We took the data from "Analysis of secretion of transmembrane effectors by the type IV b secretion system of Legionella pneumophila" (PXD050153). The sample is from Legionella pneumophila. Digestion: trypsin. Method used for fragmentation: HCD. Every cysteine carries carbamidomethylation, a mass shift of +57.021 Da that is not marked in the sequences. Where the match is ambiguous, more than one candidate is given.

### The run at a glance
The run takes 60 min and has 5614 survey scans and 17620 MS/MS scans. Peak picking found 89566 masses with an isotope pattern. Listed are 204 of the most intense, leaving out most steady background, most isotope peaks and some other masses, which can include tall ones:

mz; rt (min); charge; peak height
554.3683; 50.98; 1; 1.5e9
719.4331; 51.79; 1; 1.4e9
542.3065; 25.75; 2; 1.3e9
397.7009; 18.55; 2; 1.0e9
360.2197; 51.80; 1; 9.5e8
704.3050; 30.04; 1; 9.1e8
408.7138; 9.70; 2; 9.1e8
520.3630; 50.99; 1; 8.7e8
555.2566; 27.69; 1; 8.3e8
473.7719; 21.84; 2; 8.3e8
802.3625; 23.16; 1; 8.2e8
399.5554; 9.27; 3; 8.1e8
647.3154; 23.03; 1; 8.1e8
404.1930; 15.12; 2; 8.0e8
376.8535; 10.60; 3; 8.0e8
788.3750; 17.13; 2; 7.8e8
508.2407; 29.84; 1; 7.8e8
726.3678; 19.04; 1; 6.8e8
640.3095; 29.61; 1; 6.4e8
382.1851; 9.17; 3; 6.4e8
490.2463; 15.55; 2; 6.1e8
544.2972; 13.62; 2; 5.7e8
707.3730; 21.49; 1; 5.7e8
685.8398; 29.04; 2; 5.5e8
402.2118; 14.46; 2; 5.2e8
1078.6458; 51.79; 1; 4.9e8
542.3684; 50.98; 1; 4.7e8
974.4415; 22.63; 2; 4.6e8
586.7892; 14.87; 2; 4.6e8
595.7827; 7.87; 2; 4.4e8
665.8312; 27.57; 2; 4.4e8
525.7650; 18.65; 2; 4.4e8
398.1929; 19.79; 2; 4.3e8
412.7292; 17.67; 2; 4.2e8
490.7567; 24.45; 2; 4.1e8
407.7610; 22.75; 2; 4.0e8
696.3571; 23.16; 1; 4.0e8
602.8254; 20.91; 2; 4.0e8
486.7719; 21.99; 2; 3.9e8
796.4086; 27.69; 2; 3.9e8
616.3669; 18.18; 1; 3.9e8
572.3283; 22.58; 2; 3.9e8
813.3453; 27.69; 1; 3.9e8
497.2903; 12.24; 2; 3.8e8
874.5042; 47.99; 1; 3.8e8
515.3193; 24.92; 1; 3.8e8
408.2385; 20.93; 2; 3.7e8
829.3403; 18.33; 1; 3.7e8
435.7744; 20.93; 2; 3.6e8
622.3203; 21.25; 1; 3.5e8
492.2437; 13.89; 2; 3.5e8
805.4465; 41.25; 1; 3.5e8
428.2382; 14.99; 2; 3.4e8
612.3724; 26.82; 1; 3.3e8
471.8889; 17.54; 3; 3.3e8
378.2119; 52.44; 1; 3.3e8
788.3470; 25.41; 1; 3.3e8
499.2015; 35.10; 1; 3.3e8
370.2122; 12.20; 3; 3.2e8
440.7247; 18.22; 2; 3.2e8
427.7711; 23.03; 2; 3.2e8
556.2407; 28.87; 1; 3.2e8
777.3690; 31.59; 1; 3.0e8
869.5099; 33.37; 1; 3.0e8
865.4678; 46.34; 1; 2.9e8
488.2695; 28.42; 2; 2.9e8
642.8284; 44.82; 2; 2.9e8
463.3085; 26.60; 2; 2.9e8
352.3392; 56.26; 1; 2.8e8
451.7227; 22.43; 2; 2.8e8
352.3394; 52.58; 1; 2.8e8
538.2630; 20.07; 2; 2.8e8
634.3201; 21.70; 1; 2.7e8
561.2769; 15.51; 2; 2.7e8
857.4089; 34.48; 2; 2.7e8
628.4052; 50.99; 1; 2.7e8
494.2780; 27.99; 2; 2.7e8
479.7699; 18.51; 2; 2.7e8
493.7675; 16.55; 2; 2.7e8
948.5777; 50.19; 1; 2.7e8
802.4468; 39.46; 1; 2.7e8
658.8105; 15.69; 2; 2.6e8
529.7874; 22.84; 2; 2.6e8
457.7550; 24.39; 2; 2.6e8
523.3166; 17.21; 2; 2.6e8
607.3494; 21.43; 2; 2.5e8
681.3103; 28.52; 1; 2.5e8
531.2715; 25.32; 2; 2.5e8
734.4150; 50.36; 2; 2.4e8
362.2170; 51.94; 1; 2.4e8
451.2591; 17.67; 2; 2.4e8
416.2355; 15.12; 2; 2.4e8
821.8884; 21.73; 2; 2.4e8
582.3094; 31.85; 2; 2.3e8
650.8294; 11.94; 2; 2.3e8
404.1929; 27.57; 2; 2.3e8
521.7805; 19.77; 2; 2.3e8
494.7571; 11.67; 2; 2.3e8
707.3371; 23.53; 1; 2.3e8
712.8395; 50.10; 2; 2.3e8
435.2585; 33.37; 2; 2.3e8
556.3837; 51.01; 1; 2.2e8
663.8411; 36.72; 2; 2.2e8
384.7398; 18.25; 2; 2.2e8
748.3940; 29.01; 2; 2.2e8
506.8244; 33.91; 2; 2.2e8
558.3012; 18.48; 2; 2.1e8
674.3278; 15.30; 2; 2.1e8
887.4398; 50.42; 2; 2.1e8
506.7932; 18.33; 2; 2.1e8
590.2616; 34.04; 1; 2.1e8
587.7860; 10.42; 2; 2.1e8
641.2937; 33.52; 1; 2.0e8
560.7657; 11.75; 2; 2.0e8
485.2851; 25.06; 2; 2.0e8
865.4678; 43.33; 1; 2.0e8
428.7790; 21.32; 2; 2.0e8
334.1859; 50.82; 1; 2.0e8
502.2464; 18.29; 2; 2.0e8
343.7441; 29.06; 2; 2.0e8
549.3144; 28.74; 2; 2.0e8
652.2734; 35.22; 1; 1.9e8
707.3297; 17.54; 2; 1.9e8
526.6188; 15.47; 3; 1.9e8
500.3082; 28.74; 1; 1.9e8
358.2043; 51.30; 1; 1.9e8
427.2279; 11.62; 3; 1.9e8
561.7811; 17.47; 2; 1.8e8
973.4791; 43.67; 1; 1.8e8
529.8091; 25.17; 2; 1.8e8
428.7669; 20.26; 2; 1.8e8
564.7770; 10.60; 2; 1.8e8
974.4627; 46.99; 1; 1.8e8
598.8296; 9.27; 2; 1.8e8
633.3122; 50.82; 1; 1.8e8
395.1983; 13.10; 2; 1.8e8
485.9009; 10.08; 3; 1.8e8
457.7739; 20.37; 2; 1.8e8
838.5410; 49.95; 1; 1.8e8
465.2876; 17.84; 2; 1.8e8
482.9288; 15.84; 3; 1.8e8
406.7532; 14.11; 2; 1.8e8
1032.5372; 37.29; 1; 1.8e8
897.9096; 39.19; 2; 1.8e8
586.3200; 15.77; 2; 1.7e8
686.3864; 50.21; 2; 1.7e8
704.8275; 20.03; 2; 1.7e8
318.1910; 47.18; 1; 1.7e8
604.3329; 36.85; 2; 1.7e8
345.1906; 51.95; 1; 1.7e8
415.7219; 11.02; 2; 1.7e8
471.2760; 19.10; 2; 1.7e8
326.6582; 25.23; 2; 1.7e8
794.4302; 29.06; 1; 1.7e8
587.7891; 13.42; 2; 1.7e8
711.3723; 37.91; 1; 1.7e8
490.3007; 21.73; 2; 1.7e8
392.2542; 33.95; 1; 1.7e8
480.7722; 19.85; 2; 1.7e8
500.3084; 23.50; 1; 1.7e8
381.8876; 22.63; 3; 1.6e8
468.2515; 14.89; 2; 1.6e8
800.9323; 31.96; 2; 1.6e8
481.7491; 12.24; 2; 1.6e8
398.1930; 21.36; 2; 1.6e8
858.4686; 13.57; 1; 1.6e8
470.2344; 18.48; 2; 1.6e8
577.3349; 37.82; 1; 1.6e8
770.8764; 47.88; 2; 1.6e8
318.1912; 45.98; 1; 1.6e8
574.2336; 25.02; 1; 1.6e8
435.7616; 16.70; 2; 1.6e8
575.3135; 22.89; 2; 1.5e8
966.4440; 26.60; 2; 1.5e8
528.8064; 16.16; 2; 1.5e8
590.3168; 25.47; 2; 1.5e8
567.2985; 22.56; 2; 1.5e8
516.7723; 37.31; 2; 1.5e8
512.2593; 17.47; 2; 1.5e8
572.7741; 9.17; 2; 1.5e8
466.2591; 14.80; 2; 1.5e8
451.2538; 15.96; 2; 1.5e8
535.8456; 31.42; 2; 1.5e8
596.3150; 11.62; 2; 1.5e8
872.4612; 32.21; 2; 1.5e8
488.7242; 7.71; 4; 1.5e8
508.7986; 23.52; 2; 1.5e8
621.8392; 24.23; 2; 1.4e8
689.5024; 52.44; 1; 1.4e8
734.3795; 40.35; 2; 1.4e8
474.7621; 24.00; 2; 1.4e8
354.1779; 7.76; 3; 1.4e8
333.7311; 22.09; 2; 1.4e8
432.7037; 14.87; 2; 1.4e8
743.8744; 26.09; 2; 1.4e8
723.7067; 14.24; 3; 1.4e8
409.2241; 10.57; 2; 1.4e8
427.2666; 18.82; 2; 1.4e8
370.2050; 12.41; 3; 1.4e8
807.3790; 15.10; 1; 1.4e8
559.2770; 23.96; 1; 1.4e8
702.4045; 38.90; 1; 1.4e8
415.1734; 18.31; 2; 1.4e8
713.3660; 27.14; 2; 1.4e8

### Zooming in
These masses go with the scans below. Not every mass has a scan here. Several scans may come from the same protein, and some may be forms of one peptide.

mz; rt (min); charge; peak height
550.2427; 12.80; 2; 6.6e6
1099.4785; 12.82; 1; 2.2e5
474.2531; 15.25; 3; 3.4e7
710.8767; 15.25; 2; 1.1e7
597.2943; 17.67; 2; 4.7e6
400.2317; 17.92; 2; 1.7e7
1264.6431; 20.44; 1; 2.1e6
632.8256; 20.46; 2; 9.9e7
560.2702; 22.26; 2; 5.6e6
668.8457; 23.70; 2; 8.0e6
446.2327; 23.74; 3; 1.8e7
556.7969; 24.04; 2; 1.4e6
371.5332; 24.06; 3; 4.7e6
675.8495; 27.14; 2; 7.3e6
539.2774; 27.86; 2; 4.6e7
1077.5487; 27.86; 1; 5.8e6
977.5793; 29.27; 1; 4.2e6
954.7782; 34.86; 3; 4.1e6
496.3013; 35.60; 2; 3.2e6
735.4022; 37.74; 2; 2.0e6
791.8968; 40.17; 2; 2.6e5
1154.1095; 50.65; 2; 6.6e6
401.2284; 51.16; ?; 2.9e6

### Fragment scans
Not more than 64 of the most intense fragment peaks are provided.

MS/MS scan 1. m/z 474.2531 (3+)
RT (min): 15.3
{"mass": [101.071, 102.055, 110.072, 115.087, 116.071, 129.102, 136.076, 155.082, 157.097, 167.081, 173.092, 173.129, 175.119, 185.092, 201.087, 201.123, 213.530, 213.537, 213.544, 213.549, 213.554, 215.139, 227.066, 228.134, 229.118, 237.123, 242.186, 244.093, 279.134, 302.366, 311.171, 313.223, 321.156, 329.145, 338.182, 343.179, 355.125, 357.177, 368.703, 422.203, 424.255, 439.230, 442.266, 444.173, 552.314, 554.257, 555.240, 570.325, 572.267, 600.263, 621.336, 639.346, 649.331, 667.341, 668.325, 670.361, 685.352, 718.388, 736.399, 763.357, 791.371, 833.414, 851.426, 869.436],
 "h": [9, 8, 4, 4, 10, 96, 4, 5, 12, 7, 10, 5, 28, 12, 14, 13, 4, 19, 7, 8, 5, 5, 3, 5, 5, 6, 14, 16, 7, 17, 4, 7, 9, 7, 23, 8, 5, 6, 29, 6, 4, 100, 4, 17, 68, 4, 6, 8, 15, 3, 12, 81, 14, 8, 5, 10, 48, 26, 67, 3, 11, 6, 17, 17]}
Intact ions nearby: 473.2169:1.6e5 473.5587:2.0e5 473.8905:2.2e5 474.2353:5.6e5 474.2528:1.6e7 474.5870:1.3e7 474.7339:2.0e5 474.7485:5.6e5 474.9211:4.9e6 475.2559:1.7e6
Suggested sequence: LKAEQDPSITYR - 95%
Ions assigned: 175.119 = y1; 338.182 = y2; 439.230 = y3; 552.314 = y4; 639.346 = y5; 736.399 = y6; 368.703 = y6++; 851.426 = y7; 242.186 = b2; 313.223 = b3; 442.266 = b4; 570.325 = b5; 685.352 = b6; 343.179 = b6++; 869.436 = b8; 321.156 = y2-NH3; 422.203 = y3-NH3; 621.336 = y5-H2O; 311.171 = y5-H2O++; 718.388 = y6-H2O; 833.414 = y7-H2O; 424.255 = b4-H2O; 667.341 = b6-H2O; 668.325 = b6-NH3; 157.097 = internal PS-CO; 167.081 = internal PS-H2O; 173.092 = internal AE-CO; 173.129 = internal SI-CO; 185.092 = internal PS; 201.087 = internal AE; 201.123 = internal SI; 215.139 = internal IT; 244.093 = internal QD; 329.145 = internal AEQ; 444.173 = internal AEQD; 101.071 = immonium Q; 102.055 = immonium E; 136.076 = immonium Y

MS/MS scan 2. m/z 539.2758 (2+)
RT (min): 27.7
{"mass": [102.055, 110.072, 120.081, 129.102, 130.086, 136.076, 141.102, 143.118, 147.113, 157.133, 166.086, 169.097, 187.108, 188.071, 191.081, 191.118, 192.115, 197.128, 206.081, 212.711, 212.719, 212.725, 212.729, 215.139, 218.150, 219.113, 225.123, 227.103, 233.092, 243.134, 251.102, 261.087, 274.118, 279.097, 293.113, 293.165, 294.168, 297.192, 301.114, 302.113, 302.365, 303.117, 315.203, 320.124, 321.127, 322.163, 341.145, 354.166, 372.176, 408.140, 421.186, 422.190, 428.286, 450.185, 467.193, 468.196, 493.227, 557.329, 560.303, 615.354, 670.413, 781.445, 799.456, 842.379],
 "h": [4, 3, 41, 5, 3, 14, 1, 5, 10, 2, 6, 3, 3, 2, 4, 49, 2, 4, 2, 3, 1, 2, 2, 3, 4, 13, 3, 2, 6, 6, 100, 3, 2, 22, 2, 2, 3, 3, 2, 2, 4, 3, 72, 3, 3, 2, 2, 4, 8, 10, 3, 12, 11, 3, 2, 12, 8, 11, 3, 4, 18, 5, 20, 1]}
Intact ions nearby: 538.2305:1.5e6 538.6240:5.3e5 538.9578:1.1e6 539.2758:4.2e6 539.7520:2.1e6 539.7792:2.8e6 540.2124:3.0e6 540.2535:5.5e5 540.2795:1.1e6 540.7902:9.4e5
Suggested sequence: DYEIEIPAK - 99%
Ions assigned: 147.113 = y1; 218.150 = y2; 315.203 = y3; 428.286 = y4; 557.329 = y5; 670.413 = y6; 799.456 = y7; 279.097 = b2; 408.140 = b3; 129.102 = y1-H2O; 130.086 = y1-NH3; 297.192 = y3-H2O; 781.445 = y7-H2O; 261.087 = b2-H2O; 251.102 = a2; 141.102 = internal PA-CO; 169.097 = internal PA; 215.139 = internal EI-CO; 225.123 = internal EI-H2O; 243.134 = internal EI; 293.113 = internal YE; 354.166 = internal EIE-H2O; 372.176 = internal EIE; 102.055 = immonium E; 136.076 = immonium Y

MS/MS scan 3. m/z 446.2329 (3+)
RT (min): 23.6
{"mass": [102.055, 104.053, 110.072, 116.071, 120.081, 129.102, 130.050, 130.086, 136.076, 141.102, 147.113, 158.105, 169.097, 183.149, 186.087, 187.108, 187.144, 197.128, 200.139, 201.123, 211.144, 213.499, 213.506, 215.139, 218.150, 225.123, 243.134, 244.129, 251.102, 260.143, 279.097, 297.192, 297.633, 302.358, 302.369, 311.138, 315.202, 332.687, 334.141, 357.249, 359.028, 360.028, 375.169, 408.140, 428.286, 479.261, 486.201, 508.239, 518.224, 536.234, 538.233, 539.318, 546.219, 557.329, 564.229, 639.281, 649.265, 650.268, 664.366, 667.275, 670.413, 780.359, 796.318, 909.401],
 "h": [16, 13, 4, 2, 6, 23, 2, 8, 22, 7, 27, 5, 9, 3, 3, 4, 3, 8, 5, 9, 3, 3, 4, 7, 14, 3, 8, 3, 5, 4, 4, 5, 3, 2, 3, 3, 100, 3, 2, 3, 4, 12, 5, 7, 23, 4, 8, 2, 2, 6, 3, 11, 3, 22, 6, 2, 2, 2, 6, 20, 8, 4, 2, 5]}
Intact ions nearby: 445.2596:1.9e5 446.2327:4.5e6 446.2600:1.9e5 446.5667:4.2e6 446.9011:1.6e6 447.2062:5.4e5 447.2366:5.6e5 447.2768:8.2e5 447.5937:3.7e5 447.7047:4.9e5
Compared with scan 2, this peptide measures about 259.14 Da heavier. Recurring here: scan 2's y1, y2, y3, y4, y5 and y6. Shifted by that mass: scan 2's b2 to 538.233 (b4 here), b3 to 667.275 (b5 here).
Suggested sequence: MKDYEIEIPAK - 99%
Ions assigned: 147.113 = y1; 218.150 = y2; 315.202 = y3; 158.105 = y3++; 428.286 = y4; 557.329 = y5; 670.413 = y6; 260.143 = b2; 375.169 = b3; 538.233 = b4; 667.275 = b5; 334.141 = b5++; 780.359 = b6; 909.401 = b7; 129.102 = y1-H2O; 130.086 = y1-NH3; 200.139 = y2-H2O; 201.123 = y2-NH3; 297.192 = y3-H2O; 539.318 = y5-H2O; 649.265 = b5-H2O; 639.281 = a5; 141.102 = internal PA-CO; 169.097 = internal PA; 183.149 = internal IP-CO; 211.144 = internal IP; 215.139 = internal EI-CO; 225.123 = internal EI-H2O; 243.134 = internal EI; 244.129 = internal KD; 251.102 = internal DY-CO; 279.097 = internal DY; 408.140 = internal DYE; 536.234 = internal KDYE; 102.055 = immonium E; 104.053 = immonium M; 136.076 = immonium Y

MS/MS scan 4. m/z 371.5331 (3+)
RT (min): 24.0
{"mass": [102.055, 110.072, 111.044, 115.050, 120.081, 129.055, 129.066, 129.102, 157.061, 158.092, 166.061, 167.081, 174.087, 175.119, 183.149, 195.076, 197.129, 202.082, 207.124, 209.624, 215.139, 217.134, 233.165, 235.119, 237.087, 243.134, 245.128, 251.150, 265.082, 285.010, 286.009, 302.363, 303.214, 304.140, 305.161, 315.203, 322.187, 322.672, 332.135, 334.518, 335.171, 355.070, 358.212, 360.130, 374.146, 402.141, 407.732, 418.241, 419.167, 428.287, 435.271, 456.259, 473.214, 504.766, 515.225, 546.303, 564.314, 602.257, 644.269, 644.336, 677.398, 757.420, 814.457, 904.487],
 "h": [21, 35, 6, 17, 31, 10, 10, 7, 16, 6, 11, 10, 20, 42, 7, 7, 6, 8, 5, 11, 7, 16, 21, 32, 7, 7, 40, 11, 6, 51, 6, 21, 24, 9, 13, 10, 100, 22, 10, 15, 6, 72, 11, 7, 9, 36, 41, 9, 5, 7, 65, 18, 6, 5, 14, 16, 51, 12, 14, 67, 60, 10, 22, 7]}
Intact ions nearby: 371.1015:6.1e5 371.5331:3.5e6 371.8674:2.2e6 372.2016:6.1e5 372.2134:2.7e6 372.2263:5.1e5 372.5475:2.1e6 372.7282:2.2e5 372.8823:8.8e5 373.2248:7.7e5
Suggested sequence: NSPHLEIFR - 99%
Ions assigned: 175.119 = y1; 322.187 = y2; 435.271 = y3; 564.314 = y4; 677.398 = y5; 814.457 = y6; 407.732 = y6++; 456.259 = y7++; 202.082 = b2; 158.092 = y1-NH3; 305.161 = y2-NH3; 418.241 = y3-NH3; 209.624 = y3-NH3++; 546.303 = y4-H2O; 419.167 = b4-NH3; 174.087 = a2; 207.124 = internal PH-CO; 215.139 = internal LE-CO; 235.119 = internal PH; 243.134 = internal LE; 251.150 = internal HL; 102.055 = immonium E; 110.072 = immonium H; 120.081 = immonium F
Likely co-fragmented peptide: LPFIPEDKR, 3+, precursor 372.21. Ions: 303.214 = y2; 358.212 = b3; 644.336 = y5; 757.420 = y6; 904.487 = y7

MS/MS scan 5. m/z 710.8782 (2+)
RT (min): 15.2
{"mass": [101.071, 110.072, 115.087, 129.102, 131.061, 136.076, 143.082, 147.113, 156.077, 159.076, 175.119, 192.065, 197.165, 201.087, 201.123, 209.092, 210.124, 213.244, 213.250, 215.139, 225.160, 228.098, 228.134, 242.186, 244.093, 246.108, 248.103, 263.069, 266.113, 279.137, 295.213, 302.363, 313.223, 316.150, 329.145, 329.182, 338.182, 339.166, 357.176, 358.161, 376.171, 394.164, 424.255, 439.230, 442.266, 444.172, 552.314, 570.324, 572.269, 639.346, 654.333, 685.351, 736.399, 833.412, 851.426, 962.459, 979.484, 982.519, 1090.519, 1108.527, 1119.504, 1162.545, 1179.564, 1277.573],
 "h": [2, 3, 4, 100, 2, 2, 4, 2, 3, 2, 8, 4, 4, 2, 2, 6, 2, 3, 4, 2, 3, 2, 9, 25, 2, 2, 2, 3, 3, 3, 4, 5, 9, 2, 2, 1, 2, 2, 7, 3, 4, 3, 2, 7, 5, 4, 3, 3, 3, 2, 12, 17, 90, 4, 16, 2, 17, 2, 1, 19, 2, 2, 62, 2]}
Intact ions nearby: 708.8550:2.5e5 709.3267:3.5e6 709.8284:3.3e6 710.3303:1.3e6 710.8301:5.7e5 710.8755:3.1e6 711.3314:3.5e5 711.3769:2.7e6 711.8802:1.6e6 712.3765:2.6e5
The same neutral mass as scan 1, at another charge and at about the same time. The peaks in common include that scan's b6, y1, y2, y3, y4, y5, y6 and y7.
Suggested sequence: LKAEQDPSITYR - 99%
Ions assigned: 175.119 = y1; 338.182 = y2; 439.230 = y3; 552.314 = y4; 639.346 = y5; 736.399 = y6; 851.426 = y7; 979.484 = y8; 1108.527 = y9; 1179.564 = y10; 654.333 = y11++; 242.186 = b2; 313.223 = b3; 442.266 = b4; 570.324 = b5; 685.351 = b6; 982.519 = b9; 833.412 = y7-H2O; 962.459 = y8-NH3; 1090.519 = y9-H2O; 1162.545 = y10-NH3; 225.160 = b2-NH3; 295.213 = b3-H2O; 424.255 = b4-H2O; 201.087 = internal AE; 201.123 = internal SI; 215.139 = internal IT; 244.093 = internal QD; 329.145 = internal AEQ; 329.182 = internal KAE; 444.172 = internal AEQD; 101.071 = immonium Q; 136.076 = immonium Y

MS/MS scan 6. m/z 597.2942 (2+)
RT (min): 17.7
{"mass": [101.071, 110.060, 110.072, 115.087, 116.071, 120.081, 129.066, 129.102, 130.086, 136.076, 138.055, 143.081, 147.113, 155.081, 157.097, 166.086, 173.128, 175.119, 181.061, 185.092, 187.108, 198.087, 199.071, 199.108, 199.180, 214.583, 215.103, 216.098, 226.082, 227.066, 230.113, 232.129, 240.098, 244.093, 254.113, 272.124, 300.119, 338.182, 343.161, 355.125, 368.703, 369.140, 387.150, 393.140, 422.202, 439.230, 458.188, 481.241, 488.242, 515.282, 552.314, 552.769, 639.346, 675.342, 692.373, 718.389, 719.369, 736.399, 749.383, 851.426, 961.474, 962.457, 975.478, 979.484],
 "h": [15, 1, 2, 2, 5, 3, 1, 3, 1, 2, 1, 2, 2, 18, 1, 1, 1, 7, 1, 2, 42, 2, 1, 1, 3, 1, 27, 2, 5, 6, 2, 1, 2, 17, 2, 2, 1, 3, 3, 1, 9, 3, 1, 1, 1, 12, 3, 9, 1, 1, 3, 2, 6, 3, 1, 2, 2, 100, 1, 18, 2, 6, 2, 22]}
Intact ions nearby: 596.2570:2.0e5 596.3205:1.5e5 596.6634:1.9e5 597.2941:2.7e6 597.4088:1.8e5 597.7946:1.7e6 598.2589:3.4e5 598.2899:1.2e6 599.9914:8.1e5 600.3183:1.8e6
Against scan 1, the neutral mass is about 227.16 Da lighter. Shared peaks include that scan's y1, y2, y3, y4, y5, y6, y6++ and y7. Moved by the same mass: that scan's b4 to 215.103 (b2 here), b5 to 343.161 (b3 here), b6 to 458.188 (b4 here).
Suggested sequence: AE[Methyl]QDPSITYR - 90%
Ions assigned: 175.119 = y1; 338.182 = y2; 439.230 = y3; 552.314 = y4; 639.346 = y5; 736.399 = y6; 368.703 = y6++; 851.426 = y7; 979.484 = y8; 215.103 = b2; 343.161 = b3; 458.188 = b4; 422.202 = y3-NH3; 718.389 = y6-H2O; 719.369 = y6-NH3; 961.474 = y8-H2O; 962.457 = y8-NH3; 481.241 = y8-H2O++; 552.769 = y9-H2O++; 187.108 = a2; 157.097 = internal PS-CO; 185.092 = internal PS; 216.098 = internal QD-CO; 244.093 = internal QD; 254.113 = internal E[Methyl]Q-H2O; 272.124 = internal E[Methyl]Q; 300.119 = internal DPS; 369.140 = internal E[Methyl]QD-H2O; 387.150 = internal E[Methyl]QD; 101.071 = immonium Q; 136.076 = immonium Y

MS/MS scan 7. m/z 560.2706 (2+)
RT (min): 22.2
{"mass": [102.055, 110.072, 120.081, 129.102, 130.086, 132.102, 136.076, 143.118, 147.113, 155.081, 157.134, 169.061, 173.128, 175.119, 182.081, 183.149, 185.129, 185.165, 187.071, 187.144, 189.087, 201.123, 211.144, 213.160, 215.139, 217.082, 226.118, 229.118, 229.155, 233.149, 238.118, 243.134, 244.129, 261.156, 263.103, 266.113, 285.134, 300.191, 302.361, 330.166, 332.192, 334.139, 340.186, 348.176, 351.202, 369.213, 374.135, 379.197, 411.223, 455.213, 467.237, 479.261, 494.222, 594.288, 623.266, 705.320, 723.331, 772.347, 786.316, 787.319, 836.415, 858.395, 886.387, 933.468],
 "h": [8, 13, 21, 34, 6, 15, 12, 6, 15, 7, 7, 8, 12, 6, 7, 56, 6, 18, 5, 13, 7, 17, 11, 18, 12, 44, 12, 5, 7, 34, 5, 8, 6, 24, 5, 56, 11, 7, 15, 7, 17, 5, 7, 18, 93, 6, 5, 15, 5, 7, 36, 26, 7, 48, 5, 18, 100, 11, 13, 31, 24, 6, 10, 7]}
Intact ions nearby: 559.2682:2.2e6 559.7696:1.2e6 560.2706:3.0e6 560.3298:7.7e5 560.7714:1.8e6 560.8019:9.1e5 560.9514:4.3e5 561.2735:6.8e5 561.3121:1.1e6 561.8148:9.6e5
Suggested sequence: EGPIEDFANK - 99%
Ions assigned: 147.113 = y1; 261.156 = y2; 332.192 = y3; 479.261 = y4; 594.288 = y5; 723.331 = y6; 836.415 = y7; 933.468 = y8; 467.237 = y8++; 187.071 = b2; 129.102 = y1-H2O; 130.086 = y1-NH3; 244.129 = y2-NH3; 705.320 = y6-H2O; 169.061 = b2-H2O; 266.113 = b3-H2O; 379.197 = b4-H2O; 623.266 = b6-H2O; 102.055 = a1; 155.081 = internal GP; 183.149 = internal PI-CO; 211.144 = internal PI; 215.139 = internal IE-CO; 243.134 = internal IE; 263.103 = internal DF; 334.139 = internal DFA; 340.186 = internal PIE; 455.213 = internal PIED; 120.081 = immonium F

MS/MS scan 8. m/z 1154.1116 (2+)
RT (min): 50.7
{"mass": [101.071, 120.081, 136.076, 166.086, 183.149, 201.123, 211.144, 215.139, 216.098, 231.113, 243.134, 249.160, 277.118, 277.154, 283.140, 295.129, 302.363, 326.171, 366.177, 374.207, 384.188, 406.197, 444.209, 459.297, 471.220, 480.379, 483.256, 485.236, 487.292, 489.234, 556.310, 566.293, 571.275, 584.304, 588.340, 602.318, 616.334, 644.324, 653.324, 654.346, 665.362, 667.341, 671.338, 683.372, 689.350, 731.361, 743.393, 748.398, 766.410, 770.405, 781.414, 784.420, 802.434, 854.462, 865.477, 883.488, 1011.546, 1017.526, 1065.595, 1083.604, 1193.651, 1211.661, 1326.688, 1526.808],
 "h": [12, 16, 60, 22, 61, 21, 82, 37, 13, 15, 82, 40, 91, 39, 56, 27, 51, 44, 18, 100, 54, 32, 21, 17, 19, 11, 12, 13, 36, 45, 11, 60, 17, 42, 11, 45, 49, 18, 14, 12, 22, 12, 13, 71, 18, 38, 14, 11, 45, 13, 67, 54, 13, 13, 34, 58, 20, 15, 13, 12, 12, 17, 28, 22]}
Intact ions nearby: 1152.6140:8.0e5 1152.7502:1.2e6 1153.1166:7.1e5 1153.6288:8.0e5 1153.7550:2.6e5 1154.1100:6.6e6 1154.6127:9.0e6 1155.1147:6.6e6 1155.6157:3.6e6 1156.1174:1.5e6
Suggested sequence: none found

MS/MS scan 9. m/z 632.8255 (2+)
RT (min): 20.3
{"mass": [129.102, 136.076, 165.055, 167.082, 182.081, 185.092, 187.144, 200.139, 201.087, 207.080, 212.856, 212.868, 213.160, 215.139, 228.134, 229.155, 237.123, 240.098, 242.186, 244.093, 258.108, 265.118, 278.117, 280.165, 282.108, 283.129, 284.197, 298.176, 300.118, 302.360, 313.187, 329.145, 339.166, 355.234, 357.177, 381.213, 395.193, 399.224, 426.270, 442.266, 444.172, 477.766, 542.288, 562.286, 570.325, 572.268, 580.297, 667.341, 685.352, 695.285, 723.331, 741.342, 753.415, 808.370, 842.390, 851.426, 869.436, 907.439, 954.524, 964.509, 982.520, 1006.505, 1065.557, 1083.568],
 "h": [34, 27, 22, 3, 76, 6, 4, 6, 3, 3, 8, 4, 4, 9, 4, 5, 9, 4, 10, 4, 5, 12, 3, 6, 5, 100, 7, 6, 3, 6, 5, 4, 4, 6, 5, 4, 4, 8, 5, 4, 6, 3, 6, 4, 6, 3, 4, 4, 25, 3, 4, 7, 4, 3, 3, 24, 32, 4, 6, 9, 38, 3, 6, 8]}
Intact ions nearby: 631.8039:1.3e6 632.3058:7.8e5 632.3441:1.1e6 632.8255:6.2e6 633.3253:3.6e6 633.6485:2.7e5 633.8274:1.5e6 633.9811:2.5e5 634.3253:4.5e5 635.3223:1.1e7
Compared with scan 1, the neutral mass is about 156.10 Da lighter. The peaks in common include scan 1's b2, b4, b5, b6 and b8. Shifted by that mass: scan 1's y2 to 182.081 (y1 here), y3 to 283.129 (y2 here), y6 to 580.297 (y5 here).
Suggested sequence: LKAEQDPSITY - 98%
Ions assigned: 182.081 = y1; 283.129 = y2; 580.297 = y5; 242.186 = b2; 442.266 = b4; 570.325 = b5; 685.352 = b6; 869.436 = b8; 982.520 = b9; 1083.568 = b10; 542.288 = b10++; 265.118 = y2-H2O; 562.286 = y5-H2O; 667.341 = b6-H2O; 851.426 = b8-H2O; 964.509 = b9-H2O; 1065.557 = b10-H2O; 954.524 = a9; 167.082 = internal PS-H2O; 185.092 = internal PS; 187.144 = internal IT-CO; 200.139 = internal KA; 201.087 = internal AE; 215.139 = internal IT; 240.098 = internal EQ-H2O; 244.093 = internal QD; 258.108 = internal EQ; 280.165 = internal PSI-H2O; 282.108 = internal DPS-H2O; 298.176 = internal PSI; 300.118 = internal DPS; 329.145 = internal AEQ; 399.224 = internal PSIT; 444.172 = internal AEQD; 136.076 = immonium Y

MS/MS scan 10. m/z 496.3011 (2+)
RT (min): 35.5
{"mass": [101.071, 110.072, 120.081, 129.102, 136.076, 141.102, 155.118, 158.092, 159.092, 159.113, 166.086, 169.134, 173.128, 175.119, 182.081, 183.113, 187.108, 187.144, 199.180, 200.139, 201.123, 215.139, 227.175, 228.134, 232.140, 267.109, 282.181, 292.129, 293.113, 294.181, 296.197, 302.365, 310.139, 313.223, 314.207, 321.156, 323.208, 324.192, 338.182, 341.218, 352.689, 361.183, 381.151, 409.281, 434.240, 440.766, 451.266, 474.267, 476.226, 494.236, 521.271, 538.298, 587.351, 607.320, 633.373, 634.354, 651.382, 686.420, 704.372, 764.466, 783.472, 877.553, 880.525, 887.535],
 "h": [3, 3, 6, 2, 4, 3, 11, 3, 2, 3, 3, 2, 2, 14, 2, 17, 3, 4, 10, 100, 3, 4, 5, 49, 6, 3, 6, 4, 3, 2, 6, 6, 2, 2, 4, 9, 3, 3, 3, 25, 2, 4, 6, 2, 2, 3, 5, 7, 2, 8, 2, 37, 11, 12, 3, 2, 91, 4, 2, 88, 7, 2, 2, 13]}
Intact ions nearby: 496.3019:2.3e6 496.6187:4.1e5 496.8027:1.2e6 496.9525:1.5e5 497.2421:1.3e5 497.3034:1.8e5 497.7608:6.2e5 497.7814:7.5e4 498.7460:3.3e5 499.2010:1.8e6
Suggested sequence: NLILSIYR - 99%
Ions assigned: 175.119 = y1; 338.182 = y2; 451.266 = y3; 538.298 = y4; 651.382 = y5; 764.466 = y6; 877.553 = y7; 228.134 = b2; 341.218 = b3; 158.092 = y1-NH3; 321.156 = y2-NH3; 434.240 = y3-NH3; 521.271 = y4-NH3; 633.373 = y5-H2O; 634.354 = y5-NH3; 323.208 = b3-H2O; 324.192 = b3-NH3; 200.139 = a2; 313.223 = a3; 173.128 = internal LS-CO; 183.113 = internal LS-H2O; 199.180 = internal LI-CO; 201.123 = internal LS; 227.175 = internal LI; 296.197 = internal ILS-H2O; 314.207 = internal ILS; 136.076 = immonium Y

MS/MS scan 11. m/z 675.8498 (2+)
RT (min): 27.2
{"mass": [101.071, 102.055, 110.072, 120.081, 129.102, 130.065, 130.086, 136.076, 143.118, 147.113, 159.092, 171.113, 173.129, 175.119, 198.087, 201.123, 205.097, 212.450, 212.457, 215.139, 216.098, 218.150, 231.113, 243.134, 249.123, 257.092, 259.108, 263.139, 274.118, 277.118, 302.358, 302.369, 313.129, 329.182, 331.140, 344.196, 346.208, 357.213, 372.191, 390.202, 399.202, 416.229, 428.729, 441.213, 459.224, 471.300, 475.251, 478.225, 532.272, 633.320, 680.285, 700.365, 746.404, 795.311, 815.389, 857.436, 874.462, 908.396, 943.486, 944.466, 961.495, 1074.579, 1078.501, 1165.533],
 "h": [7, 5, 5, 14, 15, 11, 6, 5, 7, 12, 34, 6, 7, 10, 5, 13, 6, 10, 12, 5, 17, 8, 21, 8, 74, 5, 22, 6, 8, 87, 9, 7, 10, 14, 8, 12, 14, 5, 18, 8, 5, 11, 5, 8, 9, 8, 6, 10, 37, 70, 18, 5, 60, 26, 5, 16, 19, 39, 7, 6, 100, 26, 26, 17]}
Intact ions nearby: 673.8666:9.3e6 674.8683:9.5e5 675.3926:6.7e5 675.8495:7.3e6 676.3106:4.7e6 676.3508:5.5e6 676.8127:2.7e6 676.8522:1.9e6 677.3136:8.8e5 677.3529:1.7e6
Suggested sequence: EFISQLTGEQAK - 99%
Ions assigned: 147.113 = y1; 218.150 = y2; 346.208 = y3; 475.251 = y4; 532.272 = y5; 633.320 = y6; 746.404 = y7; 874.462 = y8; 961.495 = y9; 1074.579 = y10; 277.118 = b2; 390.202 = b3; 129.102 = y1-H2O; 130.086 = y1-NH3; 201.123 = y2-NH3; 329.182 = y3-NH3; 857.436 = y8-NH3; 428.729 = y8-H2O++; 943.486 = y9-H2O; 944.466 = y9-NH3; 259.108 = b2-H2O; 372.191 = b3-H2O; 459.224 = b4-H2O; 700.365 = b6-H2O; 102.055 = a1; 249.123 = a2; 198.087 = internal SQ-H2O; 215.139 = internal LT; 216.098 = internal SQ; 101.071 = immonium Q; 120.081 = immonium F

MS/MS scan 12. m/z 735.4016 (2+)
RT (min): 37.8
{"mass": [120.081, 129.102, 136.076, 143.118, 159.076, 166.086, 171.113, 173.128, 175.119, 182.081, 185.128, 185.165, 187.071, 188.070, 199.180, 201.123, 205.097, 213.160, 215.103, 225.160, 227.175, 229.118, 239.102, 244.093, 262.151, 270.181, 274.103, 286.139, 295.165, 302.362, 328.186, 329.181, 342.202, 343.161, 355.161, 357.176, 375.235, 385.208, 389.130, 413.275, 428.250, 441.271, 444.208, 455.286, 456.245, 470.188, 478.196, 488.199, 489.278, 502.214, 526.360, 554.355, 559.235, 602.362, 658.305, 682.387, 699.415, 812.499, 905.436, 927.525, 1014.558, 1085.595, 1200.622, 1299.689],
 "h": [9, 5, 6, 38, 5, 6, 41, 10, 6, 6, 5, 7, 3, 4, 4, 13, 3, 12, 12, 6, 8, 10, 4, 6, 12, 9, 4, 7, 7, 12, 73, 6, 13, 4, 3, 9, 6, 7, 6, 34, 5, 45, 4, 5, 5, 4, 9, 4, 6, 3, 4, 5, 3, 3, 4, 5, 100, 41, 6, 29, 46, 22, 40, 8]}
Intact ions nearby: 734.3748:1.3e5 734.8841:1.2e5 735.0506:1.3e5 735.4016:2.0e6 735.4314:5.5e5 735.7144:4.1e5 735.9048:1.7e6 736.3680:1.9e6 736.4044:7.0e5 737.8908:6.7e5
Suggested sequence: GIVDASDLPLNISR - 99%
Ions assigned: 175.119 = y1; 262.151 = y2; 375.235 = y3; 489.278 = y4; 602.362 = y5; 699.415 = y6; 812.499 = y7; 927.525 = y8; 1014.558 = y9; 1085.595 = y10; 1200.622 = y11; 1299.689 = y12; 171.113 = b2; 270.181 = b3; 385.208 = b4; 456.245 = b5; 658.305 = b7; 682.387 = y6-NH3; 143.118 = a2; 428.250 = a5; 159.076 = internal AS; 173.128 = internal IS-CO; 185.165 = internal IV-CO; 187.071 = internal DA; 201.123 = internal IS; 213.160 = internal IV; 215.103 = internal VD; 229.118 = internal DL; 274.103 = internal DAS; 286.139 = internal VDA; 328.186 = internal IVD; 389.130 = internal DASD

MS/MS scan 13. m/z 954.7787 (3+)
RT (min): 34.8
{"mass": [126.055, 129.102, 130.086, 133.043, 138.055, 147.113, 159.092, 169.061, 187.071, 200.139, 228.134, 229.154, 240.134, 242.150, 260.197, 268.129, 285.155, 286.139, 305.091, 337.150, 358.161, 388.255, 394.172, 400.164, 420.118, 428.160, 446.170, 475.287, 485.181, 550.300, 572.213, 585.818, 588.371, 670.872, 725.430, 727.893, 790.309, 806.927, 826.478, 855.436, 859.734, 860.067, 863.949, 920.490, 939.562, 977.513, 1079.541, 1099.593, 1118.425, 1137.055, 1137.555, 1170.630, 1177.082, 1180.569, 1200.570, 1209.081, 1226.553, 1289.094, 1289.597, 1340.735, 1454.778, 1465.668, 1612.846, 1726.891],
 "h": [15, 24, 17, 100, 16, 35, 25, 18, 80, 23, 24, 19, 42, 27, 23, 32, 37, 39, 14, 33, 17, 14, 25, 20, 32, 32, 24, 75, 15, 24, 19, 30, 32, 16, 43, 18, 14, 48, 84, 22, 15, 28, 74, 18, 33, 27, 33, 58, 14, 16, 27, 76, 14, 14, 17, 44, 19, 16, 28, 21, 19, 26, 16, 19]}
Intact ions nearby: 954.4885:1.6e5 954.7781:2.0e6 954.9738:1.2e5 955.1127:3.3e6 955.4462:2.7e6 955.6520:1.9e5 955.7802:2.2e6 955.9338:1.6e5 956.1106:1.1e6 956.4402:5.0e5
Suggested sequence: EGVCGSDGM[Oxidation]NINGTNGLACITHISQLK - 50%; alternatively EGVCGSDGM[Oxidation]NINGTNGLACITHLSQLK - 50%
Leucine and isoleucine cannot be told apart here.
Ions assigned (first sequence): 147.113 = y1; 260.197 = y2; 388.255 = y3; 475.287 = y4; 588.371 = y5; 725.430 = y6; 826.478 = y7; 939.562 = y8; 1099.593 = y9; 550.300 = y9++; 1170.630 = y10; 585.818 = y10++; 1340.735 = y12; 670.872 = y12++; 1454.778 = y13; 727.893 = y13++; 1612.846 = y15; 806.927 = y15++; 1726.891 = y16; 863.949 = y16++; 920.490 = y17++; 977.513 = y18++; 1079.541 = y20++; 1137.055 = y21++; 1180.569 = y22++; 1209.081 = y23++; 1289.094 = y24++; 859.734 = y24+++; 187.071 = b2; 286.139 = b3; 446.170 = b4; 129.102 = y1-H2O; 130.086 = y1-NH3; 855.436 = y16-NH3++; 1177.082 = y23-CH4SO++; 1200.570 = y23-NH3++; 169.061 = b2-H2O; 268.129 = b3-H2O; 428.160 = b4-H2O; 485.181 = b5-H2O; 572.213 = b6-H2O; 1118.425 = b11-H2O; 200.139 = internal NI-CO; 228.134 = internal NI; 242.150 = internal QL; 285.155 = internal ING; 305.091 = internal CGS; 420.118 = internal CGSD; 133.043 = immonium C(cam); 860.067 = y24+++ iso1; 1137.555 = y21++ iso1; 1289.597 = y24++ iso1

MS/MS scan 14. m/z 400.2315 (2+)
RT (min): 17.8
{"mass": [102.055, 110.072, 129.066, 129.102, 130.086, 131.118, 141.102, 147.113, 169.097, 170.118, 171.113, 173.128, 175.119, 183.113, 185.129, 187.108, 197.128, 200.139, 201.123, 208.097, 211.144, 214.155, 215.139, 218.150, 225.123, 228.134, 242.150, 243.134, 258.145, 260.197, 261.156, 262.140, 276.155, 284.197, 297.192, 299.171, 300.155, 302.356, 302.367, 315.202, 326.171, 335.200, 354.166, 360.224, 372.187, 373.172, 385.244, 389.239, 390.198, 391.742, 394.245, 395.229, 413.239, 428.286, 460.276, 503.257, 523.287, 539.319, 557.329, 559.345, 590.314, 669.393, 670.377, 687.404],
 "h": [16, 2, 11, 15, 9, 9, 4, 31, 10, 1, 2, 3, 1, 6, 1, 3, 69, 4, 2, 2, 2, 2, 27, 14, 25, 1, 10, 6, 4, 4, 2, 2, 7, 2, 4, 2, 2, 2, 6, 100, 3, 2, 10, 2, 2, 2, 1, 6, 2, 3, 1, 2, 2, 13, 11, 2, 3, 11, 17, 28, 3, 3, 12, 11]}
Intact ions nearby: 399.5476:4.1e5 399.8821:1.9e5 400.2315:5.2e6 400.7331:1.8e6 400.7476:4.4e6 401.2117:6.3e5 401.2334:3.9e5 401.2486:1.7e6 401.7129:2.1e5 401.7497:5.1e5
Against scan 2, this peptide measures about 278.09 Da lighter. Recurring here: scan 2's y1, y2, y3, y4 and y5.
Suggested sequence: EIEIPAK - 99%
Ions assigned: 147.113 = y1; 218.150 = y2; 315.202 = y3; 428.286 = y4; 557.329 = y5; 243.134 = b2; 129.102 = y1-H2O; 130.086 = y1-NH3; 200.139 = y2-H2O; 201.123 = y2-NH3; 297.192 = y3-H2O; 539.319 = y5-H2O; 225.123 = b2-H2O; 354.166 = b3-H2O; 102.055 = a1; 215.139 = a2; 141.102 = internal PA-CO; 169.097 = internal PA; 211.144 = internal IP

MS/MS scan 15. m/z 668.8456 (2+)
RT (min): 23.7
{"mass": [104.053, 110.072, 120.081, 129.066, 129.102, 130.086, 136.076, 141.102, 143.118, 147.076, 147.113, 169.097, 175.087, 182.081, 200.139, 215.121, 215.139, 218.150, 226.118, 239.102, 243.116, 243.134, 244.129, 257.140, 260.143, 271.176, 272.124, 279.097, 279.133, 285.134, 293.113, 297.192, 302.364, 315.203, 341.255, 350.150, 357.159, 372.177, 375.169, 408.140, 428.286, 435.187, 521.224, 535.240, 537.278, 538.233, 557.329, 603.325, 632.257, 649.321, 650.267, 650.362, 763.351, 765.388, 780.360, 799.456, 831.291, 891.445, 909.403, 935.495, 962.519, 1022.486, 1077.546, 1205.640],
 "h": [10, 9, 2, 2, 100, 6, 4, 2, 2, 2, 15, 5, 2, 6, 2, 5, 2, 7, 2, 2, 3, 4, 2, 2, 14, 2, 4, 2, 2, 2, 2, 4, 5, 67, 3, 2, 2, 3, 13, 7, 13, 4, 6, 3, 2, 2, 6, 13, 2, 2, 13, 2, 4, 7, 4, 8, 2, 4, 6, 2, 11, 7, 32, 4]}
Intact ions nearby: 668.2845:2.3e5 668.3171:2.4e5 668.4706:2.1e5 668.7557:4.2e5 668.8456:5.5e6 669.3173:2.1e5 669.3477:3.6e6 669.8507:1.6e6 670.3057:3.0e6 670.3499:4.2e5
The same neutral mass as scan 3, at another charge and at about the same time. Shared peaks include that scan's b4, b6, b7, y1, y2, y3, y4 and y5.
Suggested sequence: MKDYEIEIPAK - 99%
Ions assigned: 147.113 = y1; 218.150 = y2; 315.203 = y3; 428.286 = y4; 557.329 = y5; 799.456 = y7; 962.519 = y8; 1077.546 = y9; 1205.640 = y10; 603.325 = y10++; 260.143 = b2; 375.169 = b3; 538.233 = b4; 780.360 = b6; 909.403 = b7; 1022.486 = b8; 129.102 = y1-H2O; 130.086 = y1-NH3; 200.139 = y2-H2O; 297.192 = y3-H2O; 243.116 = b2-NH3; 357.159 = b3-H2O; 141.102 = internal PA-CO; 169.097 = internal PA; 215.139 = internal EI-CO; 243.134 = internal EI; 244.129 = internal KD; 279.097 = internal DY; 293.113 = internal YE; 372.177 = internal EIE; 408.140 = internal DYE; 521.224 = internal DYEI; 535.240 = internal YEIE; 104.053 = immonium M; 136.076 = immonium Y

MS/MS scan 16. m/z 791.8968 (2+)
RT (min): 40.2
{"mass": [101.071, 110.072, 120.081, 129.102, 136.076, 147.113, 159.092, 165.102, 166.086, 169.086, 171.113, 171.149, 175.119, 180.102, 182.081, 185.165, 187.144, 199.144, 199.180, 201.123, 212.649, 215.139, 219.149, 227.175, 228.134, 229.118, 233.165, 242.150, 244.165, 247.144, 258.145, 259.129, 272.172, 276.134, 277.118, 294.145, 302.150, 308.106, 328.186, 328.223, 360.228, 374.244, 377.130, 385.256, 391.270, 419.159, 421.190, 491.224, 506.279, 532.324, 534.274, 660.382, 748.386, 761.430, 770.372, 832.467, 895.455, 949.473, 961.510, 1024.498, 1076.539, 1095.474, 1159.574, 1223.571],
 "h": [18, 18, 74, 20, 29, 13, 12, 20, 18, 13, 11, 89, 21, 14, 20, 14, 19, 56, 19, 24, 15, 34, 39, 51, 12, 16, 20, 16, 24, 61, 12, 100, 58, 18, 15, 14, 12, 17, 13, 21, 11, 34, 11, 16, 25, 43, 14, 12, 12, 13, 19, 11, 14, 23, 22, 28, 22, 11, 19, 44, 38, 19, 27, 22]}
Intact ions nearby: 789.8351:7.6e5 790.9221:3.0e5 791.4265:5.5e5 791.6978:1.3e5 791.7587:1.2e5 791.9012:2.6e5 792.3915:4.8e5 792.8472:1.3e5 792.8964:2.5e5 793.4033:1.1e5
Suggested sequence: VFIM[Oxidation]DEATQFLPR - 90%
Ions assigned: 175.119 = y1; 272.172 = y2; 385.256 = y3; 532.324 = y4; 660.382 = y5; 761.430 = y6; 832.467 = y7; 961.510 = y8; 1076.539 = y9; 1223.571 = y10; 247.144 = b2; 360.228 = b3; 1159.574 = y10-CH4SO; 219.149 = a2; 101.071 = immonium Q; 120.081 = immonium F

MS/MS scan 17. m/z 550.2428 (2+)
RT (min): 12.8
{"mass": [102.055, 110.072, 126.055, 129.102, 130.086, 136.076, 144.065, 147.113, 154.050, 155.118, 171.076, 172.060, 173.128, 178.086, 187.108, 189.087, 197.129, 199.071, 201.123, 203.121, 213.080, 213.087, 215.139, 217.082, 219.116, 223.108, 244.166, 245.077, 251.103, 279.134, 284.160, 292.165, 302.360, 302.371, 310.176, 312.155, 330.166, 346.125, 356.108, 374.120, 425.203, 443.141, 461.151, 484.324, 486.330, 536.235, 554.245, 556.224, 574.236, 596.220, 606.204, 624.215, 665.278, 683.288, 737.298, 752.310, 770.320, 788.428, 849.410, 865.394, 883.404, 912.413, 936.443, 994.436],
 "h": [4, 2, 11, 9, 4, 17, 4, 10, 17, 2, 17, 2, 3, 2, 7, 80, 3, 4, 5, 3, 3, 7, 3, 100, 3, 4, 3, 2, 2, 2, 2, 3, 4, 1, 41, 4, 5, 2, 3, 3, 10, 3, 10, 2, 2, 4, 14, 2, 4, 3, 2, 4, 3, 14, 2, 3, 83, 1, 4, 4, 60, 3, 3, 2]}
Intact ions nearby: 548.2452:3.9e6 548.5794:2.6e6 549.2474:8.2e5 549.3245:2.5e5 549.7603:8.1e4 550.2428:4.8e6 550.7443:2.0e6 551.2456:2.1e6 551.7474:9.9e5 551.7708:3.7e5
Suggested sequence: SEISEEDYK - 99%
Ions assigned: 147.113 = y1; 310.176 = y2; 425.203 = y3; 554.245 = y4; 683.288 = y5; 770.320 = y6; 883.404 = y7; 217.082 = b2; 330.166 = b3; 129.102 = y1-H2O; 130.086 = y1-NH3; 292.165 = y2-H2O; 536.235 = y4-H2O; 665.278 = y5-H2O; 752.310 = y6-H2O; 865.394 = y7-H2O; 994.436 = y8-H2O; 199.071 = b2-H2O; 312.155 = b3-H2O; 189.087 = a2; 173.128 = internal IS-CO; 201.123 = internal IS; 245.077 = internal ED; 346.125 = internal SEE; 356.108 = internal EED-H2O; 374.120 = internal EED; 461.151 = internal SEED; 102.055 = immonium E; 136.076 = immonium Y

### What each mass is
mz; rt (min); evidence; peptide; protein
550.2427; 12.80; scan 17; SEISEEDYK; htpG
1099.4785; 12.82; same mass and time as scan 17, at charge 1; SEISEEDYK; htpG
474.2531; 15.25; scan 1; LKAEQDPSITYR; Succinate dehydrogenase iron-sulfur subunit (A0AAN5PJA6)
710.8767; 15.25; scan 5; LKAEQDPSITYR; Succinate dehydrogenase iron-sulfur subunit (A0AAN5PJA6)
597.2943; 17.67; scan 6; AE[Methyl]QDPSITYR; Succinate dehydrogenase iron-sulfur subunit (A0AAN5PJA6)
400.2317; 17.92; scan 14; EIEIPAK; Succinate dehydrogenase iron-sulfur subunit (A0AAN5PJA6)
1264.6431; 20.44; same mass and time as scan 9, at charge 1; LKAEQDPSITY; Succinate dehydrogenase iron-sulfur subunit (A0AAN5PJA6)
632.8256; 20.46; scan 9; LKAEQDPSITY; Succinate dehydrogenase iron-sulfur subunit (A0AAN5PJA6)
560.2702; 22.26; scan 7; EGPIEDFANK; htpG
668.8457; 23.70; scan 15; MKDYEIEIPAK; Succinate dehydrogenase iron-sulfur subunit (A0AAN5PJA6)
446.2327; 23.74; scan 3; MKDYEIEIPAK; Succinate dehydrogenase iron-sulfur subunit (A0AAN5PJA6)
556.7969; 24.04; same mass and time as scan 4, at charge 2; NSPHLEIFR; htpG
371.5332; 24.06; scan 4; NSPHLEIFR; htpG
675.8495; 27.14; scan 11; EFISQLTGEQAK; htpG
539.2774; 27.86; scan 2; DYEIEIPAK; Succinate dehydrogenase iron-sulfur subunit (A0AAN5PJA6)
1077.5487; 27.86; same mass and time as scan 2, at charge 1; DYEIEIPAK; Succinate dehydrogenase iron-sulfur subunit (A0AAN5PJA6)
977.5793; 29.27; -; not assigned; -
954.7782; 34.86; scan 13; EGVCGSDGM[Oxidation]NINGTNGLACITHISQLK (I or L uncertain); Succinate dehydrogenase iron-sulfur subunit (A0AAN5PJA6)
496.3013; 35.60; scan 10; NLILSIYR; Succinate dehydrogenase iron-sulfur subunit (A0AAN5PJA6)
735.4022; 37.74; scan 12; GIVDASDLPLNISR; htpG
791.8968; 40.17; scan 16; VFIM[Oxidation]DEATQFLPR; htpG
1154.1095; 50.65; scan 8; not assigned; -
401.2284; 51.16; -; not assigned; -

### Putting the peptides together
- Scans 1, 2, 3, 5, 6, 9, 10, 13, 14 and 15: 8 peptides of Succinate dehydrogenase iron-sulfur subunit (JBJ86_08280, A0AAN5PJA6). These scans cover residues 6-13, 24-34, 46-57 and 62-88 of its 240 residues.
- Scans 4, 7, 11, 12, 16 and 17: 6 peptides of Chaperone protein HtpG (htpG, Q5ZVS1). These scans cover residues 105-116, 239-247, 304-316, 323-336, 384-393 and 443-451 of its 623 residues.